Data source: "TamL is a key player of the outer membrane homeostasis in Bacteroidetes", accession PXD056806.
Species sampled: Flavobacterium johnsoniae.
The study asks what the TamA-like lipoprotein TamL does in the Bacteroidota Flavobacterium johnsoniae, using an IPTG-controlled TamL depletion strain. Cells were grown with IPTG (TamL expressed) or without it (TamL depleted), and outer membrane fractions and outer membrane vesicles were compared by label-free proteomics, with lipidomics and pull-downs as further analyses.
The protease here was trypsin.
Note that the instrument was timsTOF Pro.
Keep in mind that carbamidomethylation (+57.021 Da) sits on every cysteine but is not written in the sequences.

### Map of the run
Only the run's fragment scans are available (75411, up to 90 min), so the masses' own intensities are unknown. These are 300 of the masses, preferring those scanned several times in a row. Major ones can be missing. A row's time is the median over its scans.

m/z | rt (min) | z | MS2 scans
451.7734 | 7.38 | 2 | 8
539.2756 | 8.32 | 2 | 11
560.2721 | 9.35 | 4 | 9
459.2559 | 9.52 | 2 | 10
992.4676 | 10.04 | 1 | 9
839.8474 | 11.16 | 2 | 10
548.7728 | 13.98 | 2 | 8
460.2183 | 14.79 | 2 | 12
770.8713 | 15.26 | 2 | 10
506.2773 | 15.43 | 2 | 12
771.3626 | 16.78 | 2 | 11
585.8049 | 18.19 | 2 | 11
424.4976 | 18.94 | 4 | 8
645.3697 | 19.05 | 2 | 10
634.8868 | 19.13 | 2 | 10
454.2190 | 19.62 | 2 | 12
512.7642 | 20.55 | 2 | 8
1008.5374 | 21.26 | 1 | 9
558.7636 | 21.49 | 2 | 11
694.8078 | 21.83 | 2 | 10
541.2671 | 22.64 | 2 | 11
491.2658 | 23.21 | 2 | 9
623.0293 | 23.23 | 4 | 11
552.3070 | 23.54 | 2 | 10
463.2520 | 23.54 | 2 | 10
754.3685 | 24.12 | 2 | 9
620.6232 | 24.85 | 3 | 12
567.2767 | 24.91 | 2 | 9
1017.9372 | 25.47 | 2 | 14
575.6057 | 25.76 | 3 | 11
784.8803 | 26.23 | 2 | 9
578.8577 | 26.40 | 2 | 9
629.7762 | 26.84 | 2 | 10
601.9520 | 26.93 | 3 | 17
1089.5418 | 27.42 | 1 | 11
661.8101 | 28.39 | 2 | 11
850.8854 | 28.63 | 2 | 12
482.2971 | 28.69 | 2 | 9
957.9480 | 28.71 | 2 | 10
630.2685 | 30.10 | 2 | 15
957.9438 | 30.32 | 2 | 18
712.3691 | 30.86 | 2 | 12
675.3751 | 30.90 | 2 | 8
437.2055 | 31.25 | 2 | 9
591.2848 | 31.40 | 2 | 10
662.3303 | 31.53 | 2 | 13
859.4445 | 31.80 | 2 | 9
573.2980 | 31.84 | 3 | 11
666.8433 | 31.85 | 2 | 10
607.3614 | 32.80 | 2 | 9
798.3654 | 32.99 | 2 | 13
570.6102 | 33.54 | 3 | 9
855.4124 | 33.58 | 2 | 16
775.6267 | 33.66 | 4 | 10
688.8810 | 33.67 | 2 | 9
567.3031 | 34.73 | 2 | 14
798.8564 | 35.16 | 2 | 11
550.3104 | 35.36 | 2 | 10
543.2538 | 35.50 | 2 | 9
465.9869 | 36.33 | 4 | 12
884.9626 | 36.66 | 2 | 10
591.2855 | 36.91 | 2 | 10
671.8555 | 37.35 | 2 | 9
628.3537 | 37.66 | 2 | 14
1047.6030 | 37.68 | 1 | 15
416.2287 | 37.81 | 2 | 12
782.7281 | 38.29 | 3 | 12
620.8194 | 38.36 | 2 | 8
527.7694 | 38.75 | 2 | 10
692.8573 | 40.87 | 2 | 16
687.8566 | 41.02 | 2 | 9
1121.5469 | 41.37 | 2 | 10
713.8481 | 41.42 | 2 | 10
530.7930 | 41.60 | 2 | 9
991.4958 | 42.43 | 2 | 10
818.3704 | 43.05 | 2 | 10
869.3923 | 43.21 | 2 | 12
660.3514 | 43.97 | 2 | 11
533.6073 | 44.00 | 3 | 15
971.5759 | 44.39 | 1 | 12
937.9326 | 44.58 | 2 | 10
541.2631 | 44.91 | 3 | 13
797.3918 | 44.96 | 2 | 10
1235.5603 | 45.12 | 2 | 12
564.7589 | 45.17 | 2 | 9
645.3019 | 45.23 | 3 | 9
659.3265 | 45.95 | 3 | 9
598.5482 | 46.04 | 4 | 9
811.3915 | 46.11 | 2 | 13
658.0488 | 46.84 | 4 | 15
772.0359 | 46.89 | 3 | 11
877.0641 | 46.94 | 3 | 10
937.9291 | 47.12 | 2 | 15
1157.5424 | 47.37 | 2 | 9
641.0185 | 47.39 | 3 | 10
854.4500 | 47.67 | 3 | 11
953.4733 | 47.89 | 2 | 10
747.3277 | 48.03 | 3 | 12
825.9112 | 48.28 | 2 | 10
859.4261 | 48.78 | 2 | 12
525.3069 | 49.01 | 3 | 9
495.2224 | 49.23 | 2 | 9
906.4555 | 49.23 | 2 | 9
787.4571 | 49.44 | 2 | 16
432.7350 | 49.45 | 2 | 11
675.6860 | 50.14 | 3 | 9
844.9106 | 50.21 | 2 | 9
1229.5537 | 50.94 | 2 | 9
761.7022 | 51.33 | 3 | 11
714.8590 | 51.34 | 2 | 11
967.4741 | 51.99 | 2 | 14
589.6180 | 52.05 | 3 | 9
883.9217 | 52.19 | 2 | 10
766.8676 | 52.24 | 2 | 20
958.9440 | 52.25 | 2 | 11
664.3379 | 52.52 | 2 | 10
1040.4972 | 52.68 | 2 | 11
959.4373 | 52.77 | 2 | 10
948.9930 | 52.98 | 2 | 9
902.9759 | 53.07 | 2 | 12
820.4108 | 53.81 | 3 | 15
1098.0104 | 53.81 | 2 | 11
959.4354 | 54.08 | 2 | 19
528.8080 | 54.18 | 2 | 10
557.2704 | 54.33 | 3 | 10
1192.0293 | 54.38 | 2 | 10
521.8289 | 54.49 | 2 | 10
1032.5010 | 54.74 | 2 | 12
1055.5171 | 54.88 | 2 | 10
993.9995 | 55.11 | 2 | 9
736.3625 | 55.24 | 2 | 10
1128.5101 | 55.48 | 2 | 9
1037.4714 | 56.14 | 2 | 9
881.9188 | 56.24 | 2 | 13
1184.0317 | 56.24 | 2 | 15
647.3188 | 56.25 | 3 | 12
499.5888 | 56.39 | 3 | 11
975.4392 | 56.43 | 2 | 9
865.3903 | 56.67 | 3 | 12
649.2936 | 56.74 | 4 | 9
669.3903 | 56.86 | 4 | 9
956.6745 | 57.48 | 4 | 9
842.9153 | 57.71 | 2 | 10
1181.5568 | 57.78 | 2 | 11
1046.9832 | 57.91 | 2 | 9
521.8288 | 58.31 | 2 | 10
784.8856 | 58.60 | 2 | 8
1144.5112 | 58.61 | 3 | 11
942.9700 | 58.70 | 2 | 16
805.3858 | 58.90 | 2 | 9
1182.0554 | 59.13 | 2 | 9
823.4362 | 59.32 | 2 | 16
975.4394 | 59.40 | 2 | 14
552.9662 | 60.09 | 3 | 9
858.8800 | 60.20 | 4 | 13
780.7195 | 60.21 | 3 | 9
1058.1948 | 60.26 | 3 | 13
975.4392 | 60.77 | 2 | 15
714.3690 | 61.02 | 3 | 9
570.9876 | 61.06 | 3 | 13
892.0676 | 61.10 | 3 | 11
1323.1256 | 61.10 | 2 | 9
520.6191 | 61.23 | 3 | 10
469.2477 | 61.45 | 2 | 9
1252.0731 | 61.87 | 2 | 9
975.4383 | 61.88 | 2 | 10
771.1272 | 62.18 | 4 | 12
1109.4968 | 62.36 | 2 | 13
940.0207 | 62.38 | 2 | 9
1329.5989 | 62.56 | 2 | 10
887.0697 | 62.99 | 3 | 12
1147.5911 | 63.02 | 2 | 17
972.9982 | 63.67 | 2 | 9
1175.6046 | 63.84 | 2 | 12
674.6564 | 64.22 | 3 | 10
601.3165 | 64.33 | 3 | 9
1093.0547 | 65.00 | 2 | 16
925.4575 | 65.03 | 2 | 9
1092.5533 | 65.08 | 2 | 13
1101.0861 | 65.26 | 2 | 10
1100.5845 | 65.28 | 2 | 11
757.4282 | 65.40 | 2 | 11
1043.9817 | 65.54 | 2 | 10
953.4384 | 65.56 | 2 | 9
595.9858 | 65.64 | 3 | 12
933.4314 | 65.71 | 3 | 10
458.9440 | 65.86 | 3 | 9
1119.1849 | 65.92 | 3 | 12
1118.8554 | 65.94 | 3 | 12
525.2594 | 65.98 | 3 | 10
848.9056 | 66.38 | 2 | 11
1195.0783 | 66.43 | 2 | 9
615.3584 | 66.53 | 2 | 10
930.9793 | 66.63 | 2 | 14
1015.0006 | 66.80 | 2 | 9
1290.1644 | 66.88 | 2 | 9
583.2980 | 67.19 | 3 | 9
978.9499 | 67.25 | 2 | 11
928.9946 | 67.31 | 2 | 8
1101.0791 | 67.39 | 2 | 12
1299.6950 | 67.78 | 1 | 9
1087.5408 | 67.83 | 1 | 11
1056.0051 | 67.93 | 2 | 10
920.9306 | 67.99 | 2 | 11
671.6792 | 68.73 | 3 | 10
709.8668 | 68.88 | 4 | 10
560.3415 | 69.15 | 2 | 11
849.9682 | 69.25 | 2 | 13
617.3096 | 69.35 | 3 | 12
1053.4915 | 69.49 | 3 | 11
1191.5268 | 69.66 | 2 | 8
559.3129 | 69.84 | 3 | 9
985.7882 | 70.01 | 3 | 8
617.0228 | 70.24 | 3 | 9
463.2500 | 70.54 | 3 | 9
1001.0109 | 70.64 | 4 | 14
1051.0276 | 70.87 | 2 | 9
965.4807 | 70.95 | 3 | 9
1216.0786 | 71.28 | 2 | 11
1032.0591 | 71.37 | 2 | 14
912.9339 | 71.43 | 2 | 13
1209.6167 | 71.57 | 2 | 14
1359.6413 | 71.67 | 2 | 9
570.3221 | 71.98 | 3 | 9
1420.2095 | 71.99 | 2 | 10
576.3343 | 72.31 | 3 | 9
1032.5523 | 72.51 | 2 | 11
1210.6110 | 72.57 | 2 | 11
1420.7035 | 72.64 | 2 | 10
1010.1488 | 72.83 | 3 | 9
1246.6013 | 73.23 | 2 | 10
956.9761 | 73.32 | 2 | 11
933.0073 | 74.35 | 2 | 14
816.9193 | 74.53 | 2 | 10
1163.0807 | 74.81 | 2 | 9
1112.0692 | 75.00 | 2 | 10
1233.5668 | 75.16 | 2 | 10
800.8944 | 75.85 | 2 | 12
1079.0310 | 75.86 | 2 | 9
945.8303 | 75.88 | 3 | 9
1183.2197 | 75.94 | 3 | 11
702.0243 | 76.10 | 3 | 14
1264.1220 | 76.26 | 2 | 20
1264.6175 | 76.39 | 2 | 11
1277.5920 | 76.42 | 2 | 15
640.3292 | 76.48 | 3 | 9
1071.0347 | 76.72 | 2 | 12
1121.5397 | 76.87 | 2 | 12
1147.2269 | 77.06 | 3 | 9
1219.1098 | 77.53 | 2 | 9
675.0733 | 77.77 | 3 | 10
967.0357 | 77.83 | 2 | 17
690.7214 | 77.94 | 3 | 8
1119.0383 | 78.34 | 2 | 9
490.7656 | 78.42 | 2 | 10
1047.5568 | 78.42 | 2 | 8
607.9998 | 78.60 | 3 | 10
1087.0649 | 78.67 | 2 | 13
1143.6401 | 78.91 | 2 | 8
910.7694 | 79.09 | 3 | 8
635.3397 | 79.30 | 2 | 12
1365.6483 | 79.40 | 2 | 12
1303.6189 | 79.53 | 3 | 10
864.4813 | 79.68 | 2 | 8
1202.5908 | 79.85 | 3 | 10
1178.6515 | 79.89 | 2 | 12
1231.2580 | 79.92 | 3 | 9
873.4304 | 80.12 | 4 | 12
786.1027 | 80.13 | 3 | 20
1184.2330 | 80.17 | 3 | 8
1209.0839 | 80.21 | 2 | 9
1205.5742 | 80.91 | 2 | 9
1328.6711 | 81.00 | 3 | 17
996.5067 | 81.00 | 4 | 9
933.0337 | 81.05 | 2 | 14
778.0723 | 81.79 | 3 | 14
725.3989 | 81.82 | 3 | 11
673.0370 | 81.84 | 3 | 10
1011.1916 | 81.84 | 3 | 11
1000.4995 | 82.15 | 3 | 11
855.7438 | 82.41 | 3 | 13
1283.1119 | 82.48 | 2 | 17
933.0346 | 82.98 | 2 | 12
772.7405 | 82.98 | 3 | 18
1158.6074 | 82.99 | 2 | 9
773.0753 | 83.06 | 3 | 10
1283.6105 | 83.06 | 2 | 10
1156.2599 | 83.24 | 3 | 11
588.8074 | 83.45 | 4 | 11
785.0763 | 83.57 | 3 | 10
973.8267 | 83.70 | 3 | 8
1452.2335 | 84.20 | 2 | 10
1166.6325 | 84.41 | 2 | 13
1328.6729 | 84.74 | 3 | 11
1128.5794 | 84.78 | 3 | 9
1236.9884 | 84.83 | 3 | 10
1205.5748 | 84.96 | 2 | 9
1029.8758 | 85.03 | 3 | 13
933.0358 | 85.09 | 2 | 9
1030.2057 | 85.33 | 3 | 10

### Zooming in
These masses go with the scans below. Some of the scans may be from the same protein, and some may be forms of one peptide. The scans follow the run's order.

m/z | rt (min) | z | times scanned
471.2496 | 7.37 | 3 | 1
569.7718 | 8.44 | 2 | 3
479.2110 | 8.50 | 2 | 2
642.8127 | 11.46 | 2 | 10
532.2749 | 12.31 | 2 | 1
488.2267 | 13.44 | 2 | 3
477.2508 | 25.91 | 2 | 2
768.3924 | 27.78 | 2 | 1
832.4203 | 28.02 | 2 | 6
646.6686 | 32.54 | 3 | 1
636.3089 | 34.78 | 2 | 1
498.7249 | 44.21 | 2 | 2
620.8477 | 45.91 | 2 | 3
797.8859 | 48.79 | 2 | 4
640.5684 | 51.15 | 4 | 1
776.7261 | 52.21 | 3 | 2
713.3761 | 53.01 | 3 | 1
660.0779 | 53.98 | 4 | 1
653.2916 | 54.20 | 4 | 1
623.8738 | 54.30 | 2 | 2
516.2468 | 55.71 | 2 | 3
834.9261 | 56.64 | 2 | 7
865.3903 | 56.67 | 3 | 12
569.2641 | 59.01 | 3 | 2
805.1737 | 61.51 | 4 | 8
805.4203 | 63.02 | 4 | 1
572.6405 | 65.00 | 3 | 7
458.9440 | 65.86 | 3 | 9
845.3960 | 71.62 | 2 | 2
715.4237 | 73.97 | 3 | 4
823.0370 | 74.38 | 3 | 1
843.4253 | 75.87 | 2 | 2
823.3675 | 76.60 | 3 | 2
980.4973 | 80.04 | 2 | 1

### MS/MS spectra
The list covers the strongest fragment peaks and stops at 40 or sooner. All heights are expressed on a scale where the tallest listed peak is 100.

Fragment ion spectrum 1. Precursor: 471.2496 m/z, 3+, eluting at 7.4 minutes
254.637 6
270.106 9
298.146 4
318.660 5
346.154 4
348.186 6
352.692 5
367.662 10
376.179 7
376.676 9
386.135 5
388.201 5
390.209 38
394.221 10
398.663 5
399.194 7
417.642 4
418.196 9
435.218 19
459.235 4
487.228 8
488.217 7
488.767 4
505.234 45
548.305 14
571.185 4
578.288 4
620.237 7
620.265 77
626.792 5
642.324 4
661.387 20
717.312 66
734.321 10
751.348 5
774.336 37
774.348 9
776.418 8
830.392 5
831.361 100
Candidate: KQHNQDLINSSK (firm, 99%)
Protein: Chemotaxis protein MotB (SAMN05444388_11065, A0A1M5SNU0)
Fragment matches: 254.637 = b4++ | 318.660 = b5++ | 367.662 = b6-NH3++ | 376.179 = b6++ | 394.221 = b3 | 418.196 = y4-NH3 | 435.218 = y4 | 548.305 = y5 | 578.288 = y10++ | 642.324 = y11++ | 661.387 = y6 | 734.321 = b6-NH3 | 751.348 = b6 | 776.418 = y7

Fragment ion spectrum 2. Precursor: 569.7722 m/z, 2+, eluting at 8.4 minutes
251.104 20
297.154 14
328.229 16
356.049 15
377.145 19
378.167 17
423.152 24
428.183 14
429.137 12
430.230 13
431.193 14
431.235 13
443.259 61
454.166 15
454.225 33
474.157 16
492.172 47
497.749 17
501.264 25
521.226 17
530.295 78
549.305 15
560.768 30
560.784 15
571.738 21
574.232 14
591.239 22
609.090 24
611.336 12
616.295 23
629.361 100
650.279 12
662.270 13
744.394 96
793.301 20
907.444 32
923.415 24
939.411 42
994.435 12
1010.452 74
Candidate: none found

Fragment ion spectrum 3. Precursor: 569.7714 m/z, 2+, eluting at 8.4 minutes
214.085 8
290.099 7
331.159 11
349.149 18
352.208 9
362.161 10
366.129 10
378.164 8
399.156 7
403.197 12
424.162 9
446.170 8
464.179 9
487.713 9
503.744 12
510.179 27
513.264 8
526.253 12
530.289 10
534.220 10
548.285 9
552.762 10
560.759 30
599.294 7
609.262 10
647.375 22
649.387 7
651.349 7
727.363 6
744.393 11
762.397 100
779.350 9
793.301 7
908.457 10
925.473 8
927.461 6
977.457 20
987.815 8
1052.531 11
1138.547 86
Candidate: SGS(-h2o)YDVSDKAK (fair, 70%); else S(-h2o)GSYDVSDKAK (speculative, 10%)
The site of the modification is ambiguous.
Protein: Chemotaxis protein MotB (SAMN05444388_11065, A0A1M5SNU0), if the peptide is right
Fragment matches (top candidate): 214.085 = b3 | 487.713 = b10-H2O++ | 526.253 = y10++ | 530.289 = y5-H2O | 560.759 = precursor-H2O++ | 647.375 = y6 | 744.393 = y7-H2O | 762.397 = y7 | 793.301 = b8 | 925.473 = y8 | 977.457 = y9-NH3 | 1138.547 = precursor

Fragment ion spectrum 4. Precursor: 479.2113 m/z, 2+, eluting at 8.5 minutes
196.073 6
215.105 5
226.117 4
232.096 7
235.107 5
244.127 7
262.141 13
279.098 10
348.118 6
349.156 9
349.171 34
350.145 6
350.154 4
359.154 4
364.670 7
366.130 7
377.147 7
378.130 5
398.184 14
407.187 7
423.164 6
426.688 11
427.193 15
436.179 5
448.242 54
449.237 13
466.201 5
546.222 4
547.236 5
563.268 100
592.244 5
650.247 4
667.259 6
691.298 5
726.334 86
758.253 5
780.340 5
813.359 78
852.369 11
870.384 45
Candidate: SGSYDVSDK (firm, 99%)
Protein: Chemotaxis protein MotB (SAMN05444388_11065, A0A1M5SNU0)
Fragment matches: 215.105 = int DV | 232.096 = b3 | 244.127 = y2-H2O | 262.141 = y2 | 279.098 = int YD | 348.118 = int SYD-H2O | 349.171 = y3 | 366.130 = int SYD | 377.147 = b4-H2O | 398.184 = y7-H2O++ | 407.187 = y7++ | 426.688 = y8-H2O++ | 448.242 = y4 | 563.268 = y5 | 726.334 = y6 | 813.359 = y7 | 852.369 = y8-H2O | 870.384 = y8

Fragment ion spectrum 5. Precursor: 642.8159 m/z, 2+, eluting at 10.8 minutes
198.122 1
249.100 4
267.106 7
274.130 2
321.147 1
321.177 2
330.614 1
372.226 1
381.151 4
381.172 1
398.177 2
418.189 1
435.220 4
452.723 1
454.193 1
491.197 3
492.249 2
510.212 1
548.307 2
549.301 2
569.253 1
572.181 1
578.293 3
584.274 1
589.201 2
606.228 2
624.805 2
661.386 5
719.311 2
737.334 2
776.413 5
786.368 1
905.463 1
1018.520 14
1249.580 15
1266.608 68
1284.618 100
Relative to scan 1, the neutral mass is about 127.11 Da lighter. The peaks in common include that scan's y4, y5, y6, y7 and y10++. Moved by the same mass: scan 1's b3 to 267.106 (b2 here).
Candidate: Q(deam)HNQDLINSSK (firm, 99%)
Protein: Chemotaxis protein MotB (SAMN05444388_11065, A0A1M5SNU0)
Fragment matches: 249.100 = b2-H2O | 267.106 = b2 | 321.177 = y3 | 381.151 = b3 | 418.189 = y4-NH3 | 435.220 = y4 | 491.197 = b4-H2O | 548.307 = y5 | 578.293 = y10++ | 606.228 = b5-H2O | 661.386 = y6 | 719.311 = b6-H2O | 737.334 = b6 | 776.413 = y7 | 1018.520 = y9 | 1284.618 = precursor

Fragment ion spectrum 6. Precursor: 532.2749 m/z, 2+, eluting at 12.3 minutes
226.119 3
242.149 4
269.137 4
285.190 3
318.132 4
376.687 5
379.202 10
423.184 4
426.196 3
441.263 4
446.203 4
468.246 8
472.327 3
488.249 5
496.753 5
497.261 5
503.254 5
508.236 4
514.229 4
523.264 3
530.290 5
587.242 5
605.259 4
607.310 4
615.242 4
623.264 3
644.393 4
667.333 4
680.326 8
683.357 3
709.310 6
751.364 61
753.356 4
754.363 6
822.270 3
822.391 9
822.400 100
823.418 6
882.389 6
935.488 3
Candidate: AGLAATAES(-h2o)YK (fair, 75%); else AGLAATAE(-h2o)SYK (speculative, 5%); else AGLAAT(-h2o)AESYK (speculative, 5%)
The site of the modification is ambiguous.
Protein: Chemotaxis protein MotB (SAMN05444388_11065, A0A1M5SNU0)
Fragment matches (top candidate): 242.149 = b3 | 379.202 = y3 | 468.246 = y9++ | 488.249 = y10-NH3++ | 496.753 = y10++ | 508.236 = y4 | 523.264 = precursor-H2O++ | 667.333 = b8-H2O | 680.326 = y6 | 751.364 = y7 | 754.363 = b9 | 822.400 = y8 | 935.488 = y9

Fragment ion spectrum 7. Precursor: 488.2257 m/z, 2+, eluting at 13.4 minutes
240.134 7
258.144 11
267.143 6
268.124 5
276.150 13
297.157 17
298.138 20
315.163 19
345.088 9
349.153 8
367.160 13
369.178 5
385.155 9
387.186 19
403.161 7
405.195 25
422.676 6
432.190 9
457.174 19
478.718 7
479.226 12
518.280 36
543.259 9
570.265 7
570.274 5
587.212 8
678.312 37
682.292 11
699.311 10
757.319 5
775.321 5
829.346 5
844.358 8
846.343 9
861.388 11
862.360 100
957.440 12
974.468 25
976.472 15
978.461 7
Candidate: LN(-nh3)SCLEEK (fair, 70%)
Protein: Chemotaxis protein MotB (SAMN05444388_11065, A0A1M5SNU0), if the peptide is right
Fragment matches: 258.144 = y2-H2O | 276.150 = y2 | 298.138 = b3 | 385.155 = int CLE-H2O | 387.186 = y3-H2O | 403.161 = int CLE | 405.195 = y3 | 422.676 = y7-H2O++ | 479.226 = precursor-H2O++ | 518.280 = y4 | 678.312 = y5 | 682.292 = b6-H2O | 829.346 = b7 | 844.358 = y7-H2O | 862.360 = y7

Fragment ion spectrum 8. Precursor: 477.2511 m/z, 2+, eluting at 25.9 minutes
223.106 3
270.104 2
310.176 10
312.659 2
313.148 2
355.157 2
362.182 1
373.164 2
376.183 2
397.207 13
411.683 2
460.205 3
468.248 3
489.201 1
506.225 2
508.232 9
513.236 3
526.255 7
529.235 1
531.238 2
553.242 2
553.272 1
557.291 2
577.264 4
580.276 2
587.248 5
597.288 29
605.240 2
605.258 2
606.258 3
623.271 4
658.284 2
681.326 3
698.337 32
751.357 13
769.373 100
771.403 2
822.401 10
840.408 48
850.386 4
Candidate: LAATAESYK (firm, 99%)
Protein: Chemotaxis protein MotB (SAMN05444388_11065, A0A1M5SNU0)
Fragment matches: 310.176 = y2 | 376.183 = y7-H2O++ | 397.207 = y3 | 468.248 = precursor-H2O++ | 526.255 = y4 | 557.291 = b6 | 597.288 = y5 | 698.337 = y6 | 751.357 = y7-H2O | 769.373 = y7 | 822.401 = y8-H2O | 840.408 = y8

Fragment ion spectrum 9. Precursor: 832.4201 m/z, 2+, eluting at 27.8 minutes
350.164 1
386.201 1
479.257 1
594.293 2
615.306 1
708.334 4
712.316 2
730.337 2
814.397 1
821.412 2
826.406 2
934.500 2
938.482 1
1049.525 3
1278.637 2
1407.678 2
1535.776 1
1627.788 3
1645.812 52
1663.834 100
Candidate: QKETQDLLNSCTVK (good, 90%)
Protein: Chemotaxis protein MotB (SAMN05444388_11065, A0A1M5SNU0)
Fragment matches: 386.201 = b3 | 594.293 = y5 | 615.306 = b5 | 708.334 = y6 | 712.316 = b6-H2O | 730.337 = b6 | 821.412 = y7 | 826.406 = b7-NH3 | 934.500 = y8 | 938.482 = b8-H2O | 1049.525 = y9 | 1278.637 = y11 | 1407.678 = y12 | 1535.776 = y13 | 1663.834 = precursor

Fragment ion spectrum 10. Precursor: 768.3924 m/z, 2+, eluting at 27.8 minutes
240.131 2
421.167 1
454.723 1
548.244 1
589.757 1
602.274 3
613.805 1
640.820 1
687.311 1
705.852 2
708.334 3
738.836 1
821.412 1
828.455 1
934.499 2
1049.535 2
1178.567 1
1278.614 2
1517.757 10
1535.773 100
Compared with scan 9, the neutral mass is about 128.06 Da lighter. Recurring here: that scan's y6, y7, y8, y9 and y11. Shifted by that mass: that scan's b6 to 602.274 (b5 here).
Candidate: KETQDLLNSCTVK (good, 90%)
Protein: Chemotaxis protein MotB (SAMN05444388_11065, A0A1M5SNU0)
Fragment matches: 240.131 = b2-H2O | 602.274 = b5 | 708.334 = y6 | 821.412 = y7 | 828.455 = b7 | 934.499 = y8 | 1049.535 = y9 | 1278.614 = y11 | 1535.773 = precursor

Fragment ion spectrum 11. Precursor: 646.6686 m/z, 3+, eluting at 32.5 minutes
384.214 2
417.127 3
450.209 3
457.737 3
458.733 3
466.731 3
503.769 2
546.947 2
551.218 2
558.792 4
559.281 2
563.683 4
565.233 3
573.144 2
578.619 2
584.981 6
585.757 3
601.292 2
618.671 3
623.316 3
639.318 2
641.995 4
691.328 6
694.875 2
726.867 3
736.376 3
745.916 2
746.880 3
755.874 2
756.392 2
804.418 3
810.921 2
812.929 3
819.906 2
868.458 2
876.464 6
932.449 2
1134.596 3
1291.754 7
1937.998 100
Candidate: SVLEGHQAIAQIKDEDGK (firm, 99%)
Protein: ABC transporter related (Fjoh_4932, A5FA38)
Fragment matches: 417.127 = int DEDG | 457.737 = y8-H2O++ | 466.731 = y8++ | 503.769 = b10++ | 558.792 = y10++ | 559.281 = b11-NH3++ | 623.316 = b6 | 691.328 = y6 | 726.867 = y13++ | 745.916 = b14++ | 746.880 = y14-NH3++ | 804.418 = y7 | 819.906 = y15++ | 876.464 = y16++ | 1134.596 = b11 | 1937.998 = precursor

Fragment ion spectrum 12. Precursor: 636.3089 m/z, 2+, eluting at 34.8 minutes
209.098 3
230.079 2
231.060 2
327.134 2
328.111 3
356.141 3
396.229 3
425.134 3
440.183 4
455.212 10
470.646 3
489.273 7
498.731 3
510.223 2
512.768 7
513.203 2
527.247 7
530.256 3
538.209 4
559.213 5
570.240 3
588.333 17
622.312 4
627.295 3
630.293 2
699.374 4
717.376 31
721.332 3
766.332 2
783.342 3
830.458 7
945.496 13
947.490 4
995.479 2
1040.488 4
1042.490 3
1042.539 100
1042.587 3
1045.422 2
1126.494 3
Candidate: NDPDIEVNVEK (firm, 99%)
Protein: Chemotaxis protein MotB (SAMN05444388_11065, A0A1M5SNU0)
Fragment matches: 230.079 = b2 | 327.134 = b3 | 328.111 = int DPD | 425.134 = b4-NH3 | 455.212 = int PDIE | 489.273 = y4 | 512.768 = y9-H2O++ | 538.209 = b5-NH3 | 588.333 = y5 | 627.295 = precursor-H2O++ | 699.374 = y6-H2O | 717.376 = y6 | 766.332 = b7-NH3 | 783.342 = b7 | 830.458 = y7 | 945.496 = y8 | 1042.539 = y9

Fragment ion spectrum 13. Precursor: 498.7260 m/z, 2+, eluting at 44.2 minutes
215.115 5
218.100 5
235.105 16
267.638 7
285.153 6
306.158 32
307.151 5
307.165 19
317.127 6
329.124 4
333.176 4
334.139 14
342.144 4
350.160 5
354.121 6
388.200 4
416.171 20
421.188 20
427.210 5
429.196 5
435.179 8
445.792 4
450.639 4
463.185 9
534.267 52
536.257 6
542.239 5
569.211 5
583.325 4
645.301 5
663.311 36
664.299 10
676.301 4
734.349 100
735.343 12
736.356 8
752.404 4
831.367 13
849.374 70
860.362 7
Candidate: FDAELDMR (firm, 99%)
Protein: Ribosomal RNA small subunit methyltransferase H (rsmH, A5FIX6)
Fragment matches: 235.105 = a2 | 267.638 = y4++ | 306.158 = y2 | 334.139 = b3 | 421.188 = y3 | 429.196 = int DAEL | 463.185 = b4 | 534.267 = y4 | 645.301 = y5-H2O | 663.311 = y5 | 734.349 = y6 | 831.367 = y7-H2O | 849.374 = y7

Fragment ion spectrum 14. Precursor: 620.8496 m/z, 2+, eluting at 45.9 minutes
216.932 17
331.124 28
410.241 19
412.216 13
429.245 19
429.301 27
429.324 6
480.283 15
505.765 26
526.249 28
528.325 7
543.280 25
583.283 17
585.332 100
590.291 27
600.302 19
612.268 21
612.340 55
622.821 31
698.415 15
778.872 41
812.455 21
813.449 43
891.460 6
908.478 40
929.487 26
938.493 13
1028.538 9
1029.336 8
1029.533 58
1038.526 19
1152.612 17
Candidate: VLTNDLGVNPAK (good, 90%)
Protein: Chemotaxis protein MotB (SAMN05444388_11065, A0A1M5SNU0)
Fragment matches: 331.124 = int TND | 410.241 = b4-H2O | 412.216 = y4-NH3 | 429.245 = y4 | 505.765 = y10-H2O++ | 526.249 = b5-NH3 | 543.280 = b5 | 585.332 = y6 | 612.340 = precursor-NH3++ | 698.415 = y7 | 812.455 = b8 | 813.449 = y8 | 908.478 = b9-H2O | 1028.538 = y10

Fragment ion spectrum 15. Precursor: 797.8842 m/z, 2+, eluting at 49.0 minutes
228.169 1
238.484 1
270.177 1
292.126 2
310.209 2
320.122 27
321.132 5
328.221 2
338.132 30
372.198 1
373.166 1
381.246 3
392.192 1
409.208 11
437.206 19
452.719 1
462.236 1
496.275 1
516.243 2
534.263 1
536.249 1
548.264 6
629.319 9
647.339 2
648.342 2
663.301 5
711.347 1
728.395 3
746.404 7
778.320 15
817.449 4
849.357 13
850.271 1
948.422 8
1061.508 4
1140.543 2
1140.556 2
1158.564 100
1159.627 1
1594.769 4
Candidate: SSYVPLVAN(deam)DSAENK (firm, 99%)
Protein: Chemotaxis protein MotB (SAMN05444388_11065, A0A1M5SNU0)
Fragment matches: 320.122 = b3-H2O | 338.132 = b3 | 373.166 = y3-NH3 | 381.246 = int PLVA | 409.208 = a4 | 437.206 = b4 | 496.275 = int PLVAN(deam) | 516.243 = b5-H2O | 534.263 = b5 | 548.264 = y5 | 629.319 = y12++ | 647.339 = b6 | 663.301 = y6 | 728.395 = b7-H2O | 746.404 = b7 | 778.320 = y7 | 817.449 = b8 | 849.357 = y8 | 948.422 = y9 | 1061.508 = y10 | 1140.556 = y11-H2O | 1158.564 = y11

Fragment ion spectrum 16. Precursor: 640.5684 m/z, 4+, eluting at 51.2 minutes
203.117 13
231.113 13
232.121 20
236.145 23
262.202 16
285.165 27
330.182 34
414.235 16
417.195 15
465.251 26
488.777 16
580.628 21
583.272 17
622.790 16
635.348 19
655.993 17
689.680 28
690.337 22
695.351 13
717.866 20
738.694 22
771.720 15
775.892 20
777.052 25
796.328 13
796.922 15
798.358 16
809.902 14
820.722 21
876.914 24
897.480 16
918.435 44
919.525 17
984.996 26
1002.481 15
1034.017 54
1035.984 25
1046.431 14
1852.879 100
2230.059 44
Candidate: VMVYTLTDSDTNKDGKIDTSDIK (good, 90%)
Protein: EF-hand domain-containing protein (SAMN05444388_10398, A0A1M5KIX2)
Fragment matches: 231.113 = b2 | 330.182 = b3 | 414.235 = int DGKI | 417.195 = int LTDS | 488.777 = y9++ | 655.993 = y18+++ | 689.680 = y19+++ | 717.866 = y13++ | 777.052 = y21+++ | 809.902 = y15-H2O++ | 820.722 = y22+++ | 918.435 = y17-NH3++ | 919.525 = y8 | 1034.017 = y19++ | 1852.879 = y17 | 2230.059 = y20

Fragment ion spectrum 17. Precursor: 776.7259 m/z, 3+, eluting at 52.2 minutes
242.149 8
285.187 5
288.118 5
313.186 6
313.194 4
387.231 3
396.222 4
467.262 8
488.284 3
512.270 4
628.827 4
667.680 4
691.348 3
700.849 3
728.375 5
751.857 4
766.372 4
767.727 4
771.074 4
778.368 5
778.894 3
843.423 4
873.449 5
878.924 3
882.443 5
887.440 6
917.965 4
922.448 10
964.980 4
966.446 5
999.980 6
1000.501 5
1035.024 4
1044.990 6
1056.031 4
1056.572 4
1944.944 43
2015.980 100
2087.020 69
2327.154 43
Candidate: AGLAATAESYKQHNQDLINSS(-h2o)K (speculative, 15%); else AGLAATAESYKQHNQDLINS(-h2o)SK (speculative, 10%); else AGLAATAESYKQHNQD(-h2o)LINSSK (speculative, 10%)
The site of the modification is ambiguous.
Protein: Chemotaxis protein MotB (SAMN05444388_11065, A0A1M5SNU0), if the peptide is right
Fragment matches (top candidate): 242.149 = b3 | 288.118 = int AES | 313.186 = b4 | 467.262 = b6-H2O | 778.894 = y13++ | 922.448 = y16++ | 999.980 = y18-NH3++ | 1000.501 = y9 | 1944.944 = y17 | 2015.980 = y18 | 2087.020 = y19

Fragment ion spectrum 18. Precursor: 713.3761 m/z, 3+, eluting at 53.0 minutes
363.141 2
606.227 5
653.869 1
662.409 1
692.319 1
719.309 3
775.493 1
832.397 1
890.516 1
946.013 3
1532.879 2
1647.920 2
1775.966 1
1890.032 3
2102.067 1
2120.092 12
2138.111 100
Candidate: (pyro)-QHNQDLINSSKDLTVLTTK (firm, 99%)
Protein: Chemotaxis protein MotB (SAMN05444388_11065, A0A1M5SNU0)
Fragment matches: 363.141 = b3 | 606.227 = b5 | 653.869 = y12++ | 662.409 = y6 | 719.309 = b6 | 775.493 = y7 | 832.397 = b7 | 890.516 = y8 | 1532.879 = y14 | 1647.920 = y15 | 1775.966 = y16 | 1890.032 = y17 | 2138.111 = precursor

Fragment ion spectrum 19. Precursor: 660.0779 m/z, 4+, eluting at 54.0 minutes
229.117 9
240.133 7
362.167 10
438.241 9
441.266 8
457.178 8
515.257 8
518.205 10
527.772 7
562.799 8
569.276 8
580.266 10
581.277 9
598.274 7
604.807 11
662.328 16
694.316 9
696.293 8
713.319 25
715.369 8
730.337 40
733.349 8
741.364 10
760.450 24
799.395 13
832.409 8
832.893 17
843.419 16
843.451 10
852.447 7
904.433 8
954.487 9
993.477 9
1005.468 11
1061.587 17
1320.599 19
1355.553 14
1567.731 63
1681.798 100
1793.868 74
Compared with scan 9, the neutral mass is about 973.46 Da heavier. Recurring here: scan 9's b6. Moved by the same mass: scan 9's y5 to 1567.731 (y13 here), y6 to 1681.798 (y14 here).
Candidate: QKETQDLLNSCTVKLNSCLEEK (tentative, 60%)
Protein: Chemotaxis protein MotB (SAMN05444388_11065, A0A1M5SNU0), if the peptide is right
Fragment matches: 229.117 = int DL | 240.133 = b2-NH3 | 598.274 = b5-NH3 | 713.319 = b6-NH3 | 730.337 = b6 | 832.409 = y14-H2O++ | 832.893 = y14-NH3++ | 843.419 = b7 | 954.487 = y16++ | 1567.731 = y13 | 1681.798 = y14

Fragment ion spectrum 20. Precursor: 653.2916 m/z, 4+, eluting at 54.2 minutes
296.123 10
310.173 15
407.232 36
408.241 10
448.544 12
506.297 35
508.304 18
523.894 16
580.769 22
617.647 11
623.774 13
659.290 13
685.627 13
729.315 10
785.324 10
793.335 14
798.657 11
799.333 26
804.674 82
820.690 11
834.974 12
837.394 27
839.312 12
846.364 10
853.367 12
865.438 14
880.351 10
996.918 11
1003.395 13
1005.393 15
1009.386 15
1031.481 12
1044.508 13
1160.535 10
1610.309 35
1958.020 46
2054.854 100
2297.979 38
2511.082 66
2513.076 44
Candidate: VVNDKPDFECM(ox)VEGHTDDVPYK (firm, 99%)
Protein: Chemotaxis protein MotB (SAMN05444388_11065, A0A1M5SNU0)
Fragment matches: 310.173 = y2 | 407.232 = y3 | 506.297 = y4 | 580.769 = y10++ | 685.627 = y17+++ | 804.674 = y20+++ | 837.394 = y7 | 1031.481 = y9 | 1044.508 = b9 | 1160.535 = y10 | 2054.854 = y17 | 2297.979 = y19 | 2511.082 = y21

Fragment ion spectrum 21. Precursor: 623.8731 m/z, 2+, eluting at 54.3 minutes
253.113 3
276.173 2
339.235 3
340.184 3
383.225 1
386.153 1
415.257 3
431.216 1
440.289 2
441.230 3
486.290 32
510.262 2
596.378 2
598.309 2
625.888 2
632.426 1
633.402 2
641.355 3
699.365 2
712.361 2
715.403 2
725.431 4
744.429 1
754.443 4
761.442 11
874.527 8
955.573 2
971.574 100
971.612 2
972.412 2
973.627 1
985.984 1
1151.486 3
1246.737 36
Candidate: EVLKKYLPEK (speculative, 25%); else FKPLETSLLAK (speculative, 20%)
More than one peptide fits the precursor and some of the fragments.
Protein: Ribosomal RNA small subunit methyltransferase H (rsmH, A5FIX6), if the peptide is right
Fragment matches (top candidate): 340.184 = int LPE | 486.290 = y4 | 744.429 = b6-NH3 | 761.442 = b6 | 874.527 = b7 | 971.574 = b8 | 1246.737 = precursor

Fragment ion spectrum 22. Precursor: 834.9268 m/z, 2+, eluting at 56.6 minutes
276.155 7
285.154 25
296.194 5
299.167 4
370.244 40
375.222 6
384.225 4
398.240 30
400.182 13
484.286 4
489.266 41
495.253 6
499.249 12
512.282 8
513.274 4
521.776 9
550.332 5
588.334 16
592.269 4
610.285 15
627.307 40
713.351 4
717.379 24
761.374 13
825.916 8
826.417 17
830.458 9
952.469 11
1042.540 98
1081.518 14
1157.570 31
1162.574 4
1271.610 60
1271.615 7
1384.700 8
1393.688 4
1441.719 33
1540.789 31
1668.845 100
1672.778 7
Compared with scan 12, the neutral mass is about 397.24 Da heavier. Recurring here: scan 12's y4, y5, y6, y7 and y9. Shifted by that mass: scan 12's b2 to 627.307 (b7 here).
Candidate: GAVGINDPDIEVNVEK (firm, 99%)
Protein: Chemotaxis protein MotB (SAMN05444388_11065, A0A1M5SNU0)
Fragment matches: 276.155 = y2 | 285.154 = b4 | 370.244 = a5 | 375.222 = y3 | 384.225 = int VGIN | 398.240 = b5 | 400.182 = int GIND | 484.286 = a6 | 489.266 = y4 | 495.253 = b6-NH3 | 512.282 = b6 | 521.776 = y9++ | 588.334 = y5 | 610.285 = b7-NH3 | 627.307 = b7 | 717.379 = y6 | 825.916 = precursor-H2O++ | 826.417 = precursor-NH3++ | 830.458 = y7 | 952.469 = b10 | 1042.540 = y9 | 1081.518 = b11 | 1157.570 = y10 | 1162.574 = b12-H2O | 1271.610 = y11 | 1384.700 = y12 | 1393.688 = b14 | 1441.719 = y13 | 1540.789 = y14 | 1668.845 = precursor

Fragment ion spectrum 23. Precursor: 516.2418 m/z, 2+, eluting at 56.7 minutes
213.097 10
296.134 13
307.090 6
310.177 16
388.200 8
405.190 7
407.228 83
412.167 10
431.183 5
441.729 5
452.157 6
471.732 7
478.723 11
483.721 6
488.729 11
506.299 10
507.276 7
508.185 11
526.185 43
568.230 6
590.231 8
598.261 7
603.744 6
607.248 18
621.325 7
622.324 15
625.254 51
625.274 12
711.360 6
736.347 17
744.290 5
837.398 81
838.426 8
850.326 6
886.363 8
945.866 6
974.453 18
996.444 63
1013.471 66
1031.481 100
Compared with scan 20, the neutral mass is about 1578.67 Da lighter. Shared peaks include scan 20's y2, y3, y4 and y7.
Candidate: GHTDDVPYK (firm, 99%)
Protein: Chemotaxis protein MotB (SAMN05444388_11065, A0A1M5SNU0)
Fragment matches: 296.134 = b3 | 310.177 = y2 | 407.228 = y3 | 478.723 = y8-H2O++ | 506.299 = y4 | 508.185 = b5-H2O | 526.185 = b5 | 607.248 = b6-H2O | 621.325 = y5 | 625.254 = b6 | 736.347 = y6 | 837.398 = y7 | 974.453 = y8 | 1031.481 = precursor

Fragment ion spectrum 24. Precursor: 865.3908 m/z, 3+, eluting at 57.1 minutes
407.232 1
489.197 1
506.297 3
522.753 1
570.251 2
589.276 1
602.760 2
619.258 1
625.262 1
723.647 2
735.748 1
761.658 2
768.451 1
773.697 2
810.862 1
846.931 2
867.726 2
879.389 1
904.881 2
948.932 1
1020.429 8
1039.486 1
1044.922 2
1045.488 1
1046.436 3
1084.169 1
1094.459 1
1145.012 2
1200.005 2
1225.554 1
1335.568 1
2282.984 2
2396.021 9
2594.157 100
Candidate: VVNDKPDFECMVEGHTDDVPYK (good, 90%)
Protein: Chemotaxis protein MotB (SAMN05444388_11065, A0A1M5SNU0)
Fragment matches: 407.232 = y3 | 506.297 = y4 | 522.753 = b9++ | 602.760 = b10++ | 810.862 = b14++ | 879.389 = b15++ | 904.881 = y15-H2O++ | 1044.922 = b18++ | 1094.459 = b19++ | 1335.568 = b11 | 2396.021 = y20 | 2594.157 = precursor

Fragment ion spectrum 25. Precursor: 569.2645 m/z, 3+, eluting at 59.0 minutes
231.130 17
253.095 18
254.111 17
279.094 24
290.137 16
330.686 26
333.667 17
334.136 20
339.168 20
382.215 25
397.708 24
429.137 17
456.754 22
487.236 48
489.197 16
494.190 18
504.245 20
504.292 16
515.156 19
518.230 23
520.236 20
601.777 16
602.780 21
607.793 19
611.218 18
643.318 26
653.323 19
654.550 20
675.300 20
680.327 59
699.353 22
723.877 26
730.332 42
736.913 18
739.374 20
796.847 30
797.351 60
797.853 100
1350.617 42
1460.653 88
Candidate: IDQFYDMIEKEM(ox)K (good, 85%)
Protein: Chemotaxis protein MotB (SAMN05444388_11065, A0A1M5SNU0)
Fragment matches: 339.168 = b3-H2O | 489.197 = int DMIE | 504.245 = b4 | 520.236 = y8++ | 601.777 = y9++ | 675.300 = y10++ | 680.327 = y5 | 730.332 = y11-H2O++ | 796.847 = y12++ | 1460.653 = y11-NH3

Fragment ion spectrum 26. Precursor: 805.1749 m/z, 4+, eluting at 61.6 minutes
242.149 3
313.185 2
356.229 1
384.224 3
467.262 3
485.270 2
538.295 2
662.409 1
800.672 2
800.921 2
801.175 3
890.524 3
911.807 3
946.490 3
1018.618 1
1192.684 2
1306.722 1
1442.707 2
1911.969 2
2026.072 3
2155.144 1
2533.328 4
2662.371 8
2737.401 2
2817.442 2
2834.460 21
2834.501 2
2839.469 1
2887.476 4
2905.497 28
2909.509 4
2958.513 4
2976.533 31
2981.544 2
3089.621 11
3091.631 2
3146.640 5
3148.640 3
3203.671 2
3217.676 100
Against scan 18, this peptide measures about 1079.56 Da heavier. Shared peaks include scan 18's y6 and y8. Shifted by that mass: scan 18's b3 to 1442.707 (b14 here), b7 to 1911.969 (b18 here).
Candidate: AGLAATAESYKQHNQDLINSSKDLTVLTTK (firm, 99%)
Protein: Chemotaxis protein MotB (SAMN05444388_11065, A0A1M5SNU0)
Fragment matches: 242.149 = b3 | 313.185 = b4 | 356.229 = a5 | 384.224 = b5 | 467.262 = b6-H2O | 485.270 = b6 | 538.295 = b7-H2O | 662.409 = y6 | 800.672 = precursor-H2O++++ | 800.921 = precursor-NH3++++ | 801.175 = precursor-NH3++++ iso1 | 890.524 = y8 | 911.807 = y24+++ | 1018.618 = y9 | 1192.684 = y11 | 1306.722 = y12 | 1442.707 = b14 | 1911.969 = b18 | 2155.144 = y19 | 2533.328 = y22 | 2662.371 = y23 | 2817.442 = y25-NH3 | 2834.460 = y25 | 2887.476 = y26-H2O | 2905.497 = y26 | 2958.513 = y27-H2O | 2976.533 = y27 | 3089.621 = y28 | 3146.640 = y29 | 3217.676 = precursor

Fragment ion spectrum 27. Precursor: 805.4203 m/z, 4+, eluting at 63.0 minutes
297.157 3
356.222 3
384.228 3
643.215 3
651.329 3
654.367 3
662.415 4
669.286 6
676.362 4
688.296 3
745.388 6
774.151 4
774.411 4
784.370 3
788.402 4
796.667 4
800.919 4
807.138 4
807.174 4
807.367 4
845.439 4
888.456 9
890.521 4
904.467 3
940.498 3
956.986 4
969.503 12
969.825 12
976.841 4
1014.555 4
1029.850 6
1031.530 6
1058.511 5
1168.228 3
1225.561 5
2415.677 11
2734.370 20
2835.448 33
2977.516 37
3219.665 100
Candidate: AGLAATAESYKQHN(deam)QDLINSSKDLTVLTTK (speculative, 25%); else AGLAATAESYKQHNQDLIN(deam)SSKDLTVLTTK (speculative, 20%); else AGLAATAESYKQHNQ(deam)DLINSSKDLTVLTTK (speculative, 15%); else AGLAATAESYKQ(deam)HNQDLINSSKDLTVLTTK (speculative, 15%)
The site of the modification is ambiguous.
Protein: Chemotaxis protein MotB (SAMN05444388_11065, A0A1M5SNU0), if the peptide is right
Fragment matches (top candidate): 384.228 = b5 | 662.415 = y6 | 800.919 = precursor-H2O++++ | 845.439 = y22+++ | 888.456 = y23+++ | 890.521 = y8 | 956.986 = b18++ | 969.503 = y26+++ | 2734.370 = y24 | 2835.448 = y25 | 2977.516 = y27

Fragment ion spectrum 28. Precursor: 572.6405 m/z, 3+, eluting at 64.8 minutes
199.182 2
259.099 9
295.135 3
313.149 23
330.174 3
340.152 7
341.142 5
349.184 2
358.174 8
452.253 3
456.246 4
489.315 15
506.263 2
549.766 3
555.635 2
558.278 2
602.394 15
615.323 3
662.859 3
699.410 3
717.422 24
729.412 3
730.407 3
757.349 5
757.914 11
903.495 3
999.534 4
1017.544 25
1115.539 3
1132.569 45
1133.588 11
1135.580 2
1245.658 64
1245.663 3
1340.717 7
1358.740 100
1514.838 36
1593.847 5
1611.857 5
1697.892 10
Candidate: SNGVILDNWDLSVKR (firm, 99%)
Protein: Chemotaxis protein MotB (SAMN05444388_11065, A0A1M5SNU0)
Fragment matches: 259.099 = b3 | 330.174 = a4 | 341.142 = b4-NH3 | 358.174 = b4 | 452.253 = y7++ | 456.246 = int ILDN | 489.315 = y4 | 558.278 = y9-NH3++ | 602.394 = y5 | 699.410 = y6-H2O | 717.422 = y6 | 729.412 = y12++ | 757.914 = y13++ | 903.495 = y7 | 999.534 = y8-H2O | 1017.544 = y8 | 1115.539 = y9-NH3 | 1132.569 = y9 | 1245.658 = y10 | 1340.717 = y11-H2O | 1358.740 = y11 | 1514.838 = y13 | 1611.857 = y14-NH3

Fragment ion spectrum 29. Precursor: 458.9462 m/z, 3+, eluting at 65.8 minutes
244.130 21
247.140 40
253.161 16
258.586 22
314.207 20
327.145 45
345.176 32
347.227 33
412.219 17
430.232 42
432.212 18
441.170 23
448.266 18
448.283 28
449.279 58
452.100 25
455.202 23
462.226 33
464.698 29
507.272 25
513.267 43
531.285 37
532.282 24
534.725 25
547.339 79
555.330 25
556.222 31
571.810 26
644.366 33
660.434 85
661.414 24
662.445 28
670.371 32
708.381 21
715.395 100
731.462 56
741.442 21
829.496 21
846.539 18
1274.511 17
Candidate: KDSVTLALVTSLK (firm, 99%)
Protein: Chemotaxis protein MotB (SAMN05444388_11065, A0A1M5SNU0)
Fragment matches: 244.130 = b2 | 314.207 = int VTL | 347.227 = y3 | 412.219 = b4-H2O | 430.232 = b4 | 448.283 = y4 | 513.267 = b5-H2O | 531.285 = b5 | 547.339 = y5 | 644.366 = b6 | 660.434 = y6 | 715.395 = b7 | 731.462 = y7

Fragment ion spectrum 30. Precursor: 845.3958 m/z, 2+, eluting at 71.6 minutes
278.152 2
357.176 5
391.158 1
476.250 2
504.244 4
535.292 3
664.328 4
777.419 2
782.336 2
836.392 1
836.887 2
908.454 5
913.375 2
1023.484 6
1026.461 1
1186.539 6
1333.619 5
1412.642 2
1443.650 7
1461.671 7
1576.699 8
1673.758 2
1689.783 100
Candidate: IDQFYDMIEKEMK (firm, 99%)
Protein: Chemotaxis protein MotB (SAMN05444388_11065, A0A1M5SNU0)
Fragment matches: 278.152 = y2 | 357.176 = b3 | 391.158 = int DQF | 476.250 = a4 | 504.244 = b4 | 535.292 = y4 | 664.328 = y5 | 777.419 = y6 | 782.336 = b6 | 836.392 = precursor-H2O++ | 836.887 = precursor-NH3++ | 908.454 = y7 | 913.375 = b7 | 1023.484 = y8 | 1026.461 = b8 | 1186.539 = y9 | 1333.619 = y10 | 1412.642 = b11 | 1443.650 = y11-H2O | 1461.671 = y11 | 1576.699 = y12 | 1689.783 = precursor

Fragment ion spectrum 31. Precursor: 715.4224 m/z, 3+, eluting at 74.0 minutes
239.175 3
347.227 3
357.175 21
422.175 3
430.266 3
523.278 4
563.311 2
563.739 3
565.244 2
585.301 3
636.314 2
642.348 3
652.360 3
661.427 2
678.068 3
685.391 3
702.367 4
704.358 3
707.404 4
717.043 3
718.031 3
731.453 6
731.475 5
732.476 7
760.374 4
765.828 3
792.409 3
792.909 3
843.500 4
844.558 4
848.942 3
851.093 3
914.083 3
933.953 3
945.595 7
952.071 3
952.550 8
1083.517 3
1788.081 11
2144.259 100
Candidate: LQDALTKKDSVTLALVTSLK (good, 90%)
Protein: Chemotaxis protein MotB (SAMN05444388_11065, A0A1M5SNU0)
Fragment matches: 347.227 = y3 | 357.175 = b3 | 430.266 = y4-H2O | 523.278 = b5-H2O | 642.348 = b6 | 707.404 = b13++ | 731.475 = y7 | 844.558 = y8 | 945.595 = y9 | 952.071 = y18++ | 1788.081 = y17 | 2144.259 = precursor

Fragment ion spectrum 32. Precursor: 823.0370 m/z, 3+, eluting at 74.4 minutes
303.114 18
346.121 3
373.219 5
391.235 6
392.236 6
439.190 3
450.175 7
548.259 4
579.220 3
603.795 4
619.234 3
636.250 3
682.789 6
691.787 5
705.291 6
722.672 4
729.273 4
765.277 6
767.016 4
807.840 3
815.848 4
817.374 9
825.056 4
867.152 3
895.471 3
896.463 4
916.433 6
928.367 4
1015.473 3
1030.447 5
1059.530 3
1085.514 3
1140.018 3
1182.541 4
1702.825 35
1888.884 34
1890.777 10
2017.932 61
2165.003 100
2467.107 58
Candidate: NGMFEGEPERDFYGNFSVPFK (good, 90%)
Protein: Ribosomal RNA small subunit methyltransferase H (rsmH, A5FIX6)
Fragment matches: 303.114 = b3 | 391.235 = y3 | 450.175 = b4 | 579.220 = b5 | 636.250 = b6 | 705.291 = b12++ | 765.277 = b7 | 817.374 = precursor-NH3+++ | 895.471 = y8 | 916.433 = y15++ | 1030.447 = b18-NH3++ | 1140.018 = y19-NH3++ | 1702.825 = y14 | 1888.884 = y16 | 1890.777 = b16 | 2017.932 = y17 | 2165.003 = y18 | 2467.107 = precursor

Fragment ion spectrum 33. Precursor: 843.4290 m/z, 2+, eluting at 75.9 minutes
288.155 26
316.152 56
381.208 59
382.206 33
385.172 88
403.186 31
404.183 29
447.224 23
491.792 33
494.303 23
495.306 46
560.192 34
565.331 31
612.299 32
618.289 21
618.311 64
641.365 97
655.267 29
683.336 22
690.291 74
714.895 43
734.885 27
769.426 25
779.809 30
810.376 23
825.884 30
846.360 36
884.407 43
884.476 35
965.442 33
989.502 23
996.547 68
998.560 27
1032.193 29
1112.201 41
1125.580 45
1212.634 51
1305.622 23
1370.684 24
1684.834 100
Candidate: SDLSASELNQFLFSK (good, 90%)
Protein: ABC transporter related (Fjoh_4932, A5FA38)
Fragment matches: 288.155 = a3 | 316.152 = b3 | 381.208 = y3 | 385.172 = b4-H2O | 403.186 = b4 | 494.303 = y4 | 641.365 = y5 | 690.291 = b7 | 769.426 = y6 | 996.547 = y8 | 1125.580 = y9 | 1212.634 = y10 | 1305.622 = b12 | 1370.684 = y12

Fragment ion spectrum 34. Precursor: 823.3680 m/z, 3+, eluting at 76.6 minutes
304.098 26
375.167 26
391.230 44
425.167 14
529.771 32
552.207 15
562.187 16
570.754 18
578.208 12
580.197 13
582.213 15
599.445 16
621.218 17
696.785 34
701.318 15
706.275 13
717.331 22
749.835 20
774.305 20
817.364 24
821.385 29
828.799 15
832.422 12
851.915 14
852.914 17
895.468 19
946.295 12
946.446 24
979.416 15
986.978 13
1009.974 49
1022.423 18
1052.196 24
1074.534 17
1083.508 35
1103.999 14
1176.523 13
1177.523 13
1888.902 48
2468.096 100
Candidate: unassigned

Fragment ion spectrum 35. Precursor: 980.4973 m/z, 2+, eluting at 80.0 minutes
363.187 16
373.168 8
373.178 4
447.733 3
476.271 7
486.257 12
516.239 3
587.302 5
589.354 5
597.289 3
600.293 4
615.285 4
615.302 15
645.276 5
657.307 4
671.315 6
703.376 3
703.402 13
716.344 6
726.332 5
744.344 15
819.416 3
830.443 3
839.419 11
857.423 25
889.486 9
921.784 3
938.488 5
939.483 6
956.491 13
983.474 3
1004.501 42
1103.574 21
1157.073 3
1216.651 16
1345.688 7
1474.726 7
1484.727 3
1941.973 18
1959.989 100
Candidate: VSADLEELVDWNLIESK (firm, 99%)
Protein: EF-hand domain-containing protein (SAMN05444388_10398, A0A1M5KIX2)
Fragment matches: 363.187 = y3 | 373.168 = b4 | 476.271 = y4 | 486.257 = b5 | 587.302 = a6 | 589.354 = y5 | 597.289 = b6-H2O | 615.302 = b6 | 703.402 = y6 | 716.344 = a7 | 726.332 = b7-H2O | 744.344 = b7 | 839.419 = b8-H2O | 857.423 = b8 | 889.486 = y7 | 938.488 = b9-H2O | 939.483 = b9-H2O iso1 | 956.491 = b9 | 1004.501 = y8 | 1103.574 = y9 | 1216.651 = y10 | 1345.688 = y11 | 1474.726 = y12 | 1484.727 = b13 | 1959.989 = precursor

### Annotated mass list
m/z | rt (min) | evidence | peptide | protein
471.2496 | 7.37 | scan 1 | KQHNQDLINSSK | Chemotaxis protein MotB (A0A1M5SNU0)
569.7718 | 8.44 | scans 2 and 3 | SGS(-h2o)YDVSDKAK (uncertain) | Chemotaxis protein MotB (A0A1M5SNU0), if the peptide is right
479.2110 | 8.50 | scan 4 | SGSYDVSDK | Chemotaxis protein MotB (A0A1M5SNU0)
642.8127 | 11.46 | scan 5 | Q(deam)HNQDLINSSK | Chemotaxis protein MotB (A0A1M5SNU0)
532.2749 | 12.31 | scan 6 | AGLAATAES(-h2o)YK (site uncertain) | Chemotaxis protein MotB (A0A1M5SNU0)
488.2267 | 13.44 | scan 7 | LN(-nh3)SCLEEK (uncertain) | Chemotaxis protein MotB (A0A1M5SNU0), if the peptide is right
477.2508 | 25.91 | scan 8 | LAATAESYK | Chemotaxis protein MotB (A0A1M5SNU0)
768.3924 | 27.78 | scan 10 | KETQDLLNSCTVK | Chemotaxis protein MotB (A0A1M5SNU0)
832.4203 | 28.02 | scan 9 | QKETQDLLNSCTVK | Chemotaxis protein MotB (A0A1M5SNU0)
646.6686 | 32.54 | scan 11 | SVLEGHQAIAQIKDEDGK | ABC transporter related (A5FA38)
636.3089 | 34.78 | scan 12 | NDPDIEVNVEK | Chemotaxis protein MotB (A0A1M5SNU0)
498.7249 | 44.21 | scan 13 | FDAELDMR | rsmH
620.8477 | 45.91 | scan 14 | VLTNDLGVNPAK | Chemotaxis protein MotB (A0A1M5SNU0)
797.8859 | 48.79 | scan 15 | SSYVPLVAN(deam)DSAENK | Chemotaxis protein MotB (A0A1M5SNU0)
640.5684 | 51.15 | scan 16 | VMVYTLTDSDTNKDGKIDTSDIK | EF-hand domain-containing protein (A0A1M5KIX2)
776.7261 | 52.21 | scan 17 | AGLAATAESYKQHNQDLINSS(-h2o)K (only a guess) | Chemotaxis protein MotB (A0A1M5SNU0), if the peptide is right
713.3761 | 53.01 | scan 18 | (pyro)-QHNQDLINSSKDLTVLTTK | Chemotaxis protein MotB (A0A1M5SNU0)
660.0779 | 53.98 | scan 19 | QKETQDLLNSCTVKLNSCLEEK (uncertain) | Chemotaxis protein MotB (A0A1M5SNU0), if the peptide is right
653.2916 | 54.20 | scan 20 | VVNDKPDFECM(ox)VEGHTDDVPYK | Chemotaxis protein MotB (A0A1M5SNU0)
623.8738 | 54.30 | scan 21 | EVLKKYLPEK (only a guess) | rsmH, if the peptide is right
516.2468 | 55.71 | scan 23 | GHTDDVPYK | Chemotaxis protein MotB (A0A1M5SNU0)
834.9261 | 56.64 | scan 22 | GAVGINDPDIEVNVEK | Chemotaxis protein MotB (A0A1M5SNU0)
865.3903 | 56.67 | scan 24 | VVNDKPDFECMVEGHTDDVPYK | Chemotaxis protein MotB (A0A1M5SNU0)
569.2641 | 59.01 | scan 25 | IDQFYDMIEKEM(ox)K | Chemotaxis protein MotB (A0A1M5SNU0)
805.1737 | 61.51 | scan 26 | AGLAATAESYKQHNQDLINSSKDLTVLTTK | Chemotaxis protein MotB (A0A1M5SNU0)
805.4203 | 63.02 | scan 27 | AGLAATAESYKQHN(deam)QDLINSSKDLTVLTTK (only a guess) | Chemotaxis protein MotB (A0A1M5SNU0), if the peptide is right
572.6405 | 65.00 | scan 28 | SNGVILDNWDLSVKR | Chemotaxis protein MotB (A0A1M5SNU0)
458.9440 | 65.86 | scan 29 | KDSVTLALVTSLK | Chemotaxis protein MotB (A0A1M5SNU0)
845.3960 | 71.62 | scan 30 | IDQFYDMIEKEMK | Chemotaxis protein MotB (A0A1M5SNU0)
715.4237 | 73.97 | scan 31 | LQDALTKKDSVTLALVTSLK | Chemotaxis protein MotB (A0A1M5SNU0)
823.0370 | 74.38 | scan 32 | NGMFEGEPERDFYGNFSVPFK | rsmH
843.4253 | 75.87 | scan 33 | SDLSASELNQFLFSK | ABC transporter related (A5FA38)
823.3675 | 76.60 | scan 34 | no label | -
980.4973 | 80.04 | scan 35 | VSADLEELVDWNLIESK | EF-hand domain-containing protein (A0A1M5KIX2)

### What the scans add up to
- Scans 1, 4, 5, 6, 8, 9, 10, 12, 14, 15, 18, 20, 22, 23, 24, 25, 26, 28, 29, 30 and 31: 19 peptides of Chemotaxis protein MotB (SAMN05444388_11065, A0A1M5SNU0). These scans cover residues 30-43, 52-81, 103-138, 153-161, 172-208, 215-226, 233-247 and 261-273 of its 277 residues. Scans 3, 7, 17, 19 and 27 may belong here too.
- Scans 11 and 33: 2 peptides of ABC transporter related (Fjoh_4932, A5FA38). These scans cover residues 235-252 and 259-273 of its 302 residues.
- Scans 13 and 32: 2 peptides of Ribosomal RNA small subunit methyltransferase H (rsmH, A5FIX6). These scans cover residues 118-125 and 252-272 of its 302 residues. Scan 21 may belong here too.
- Scans 16 and 35: 2 peptides of EF-hand domain-containing protein (SAMN05444388_10398, A0A1M5KIX2). These scans cover residues 151-173 and 188-204 of its 247 residues.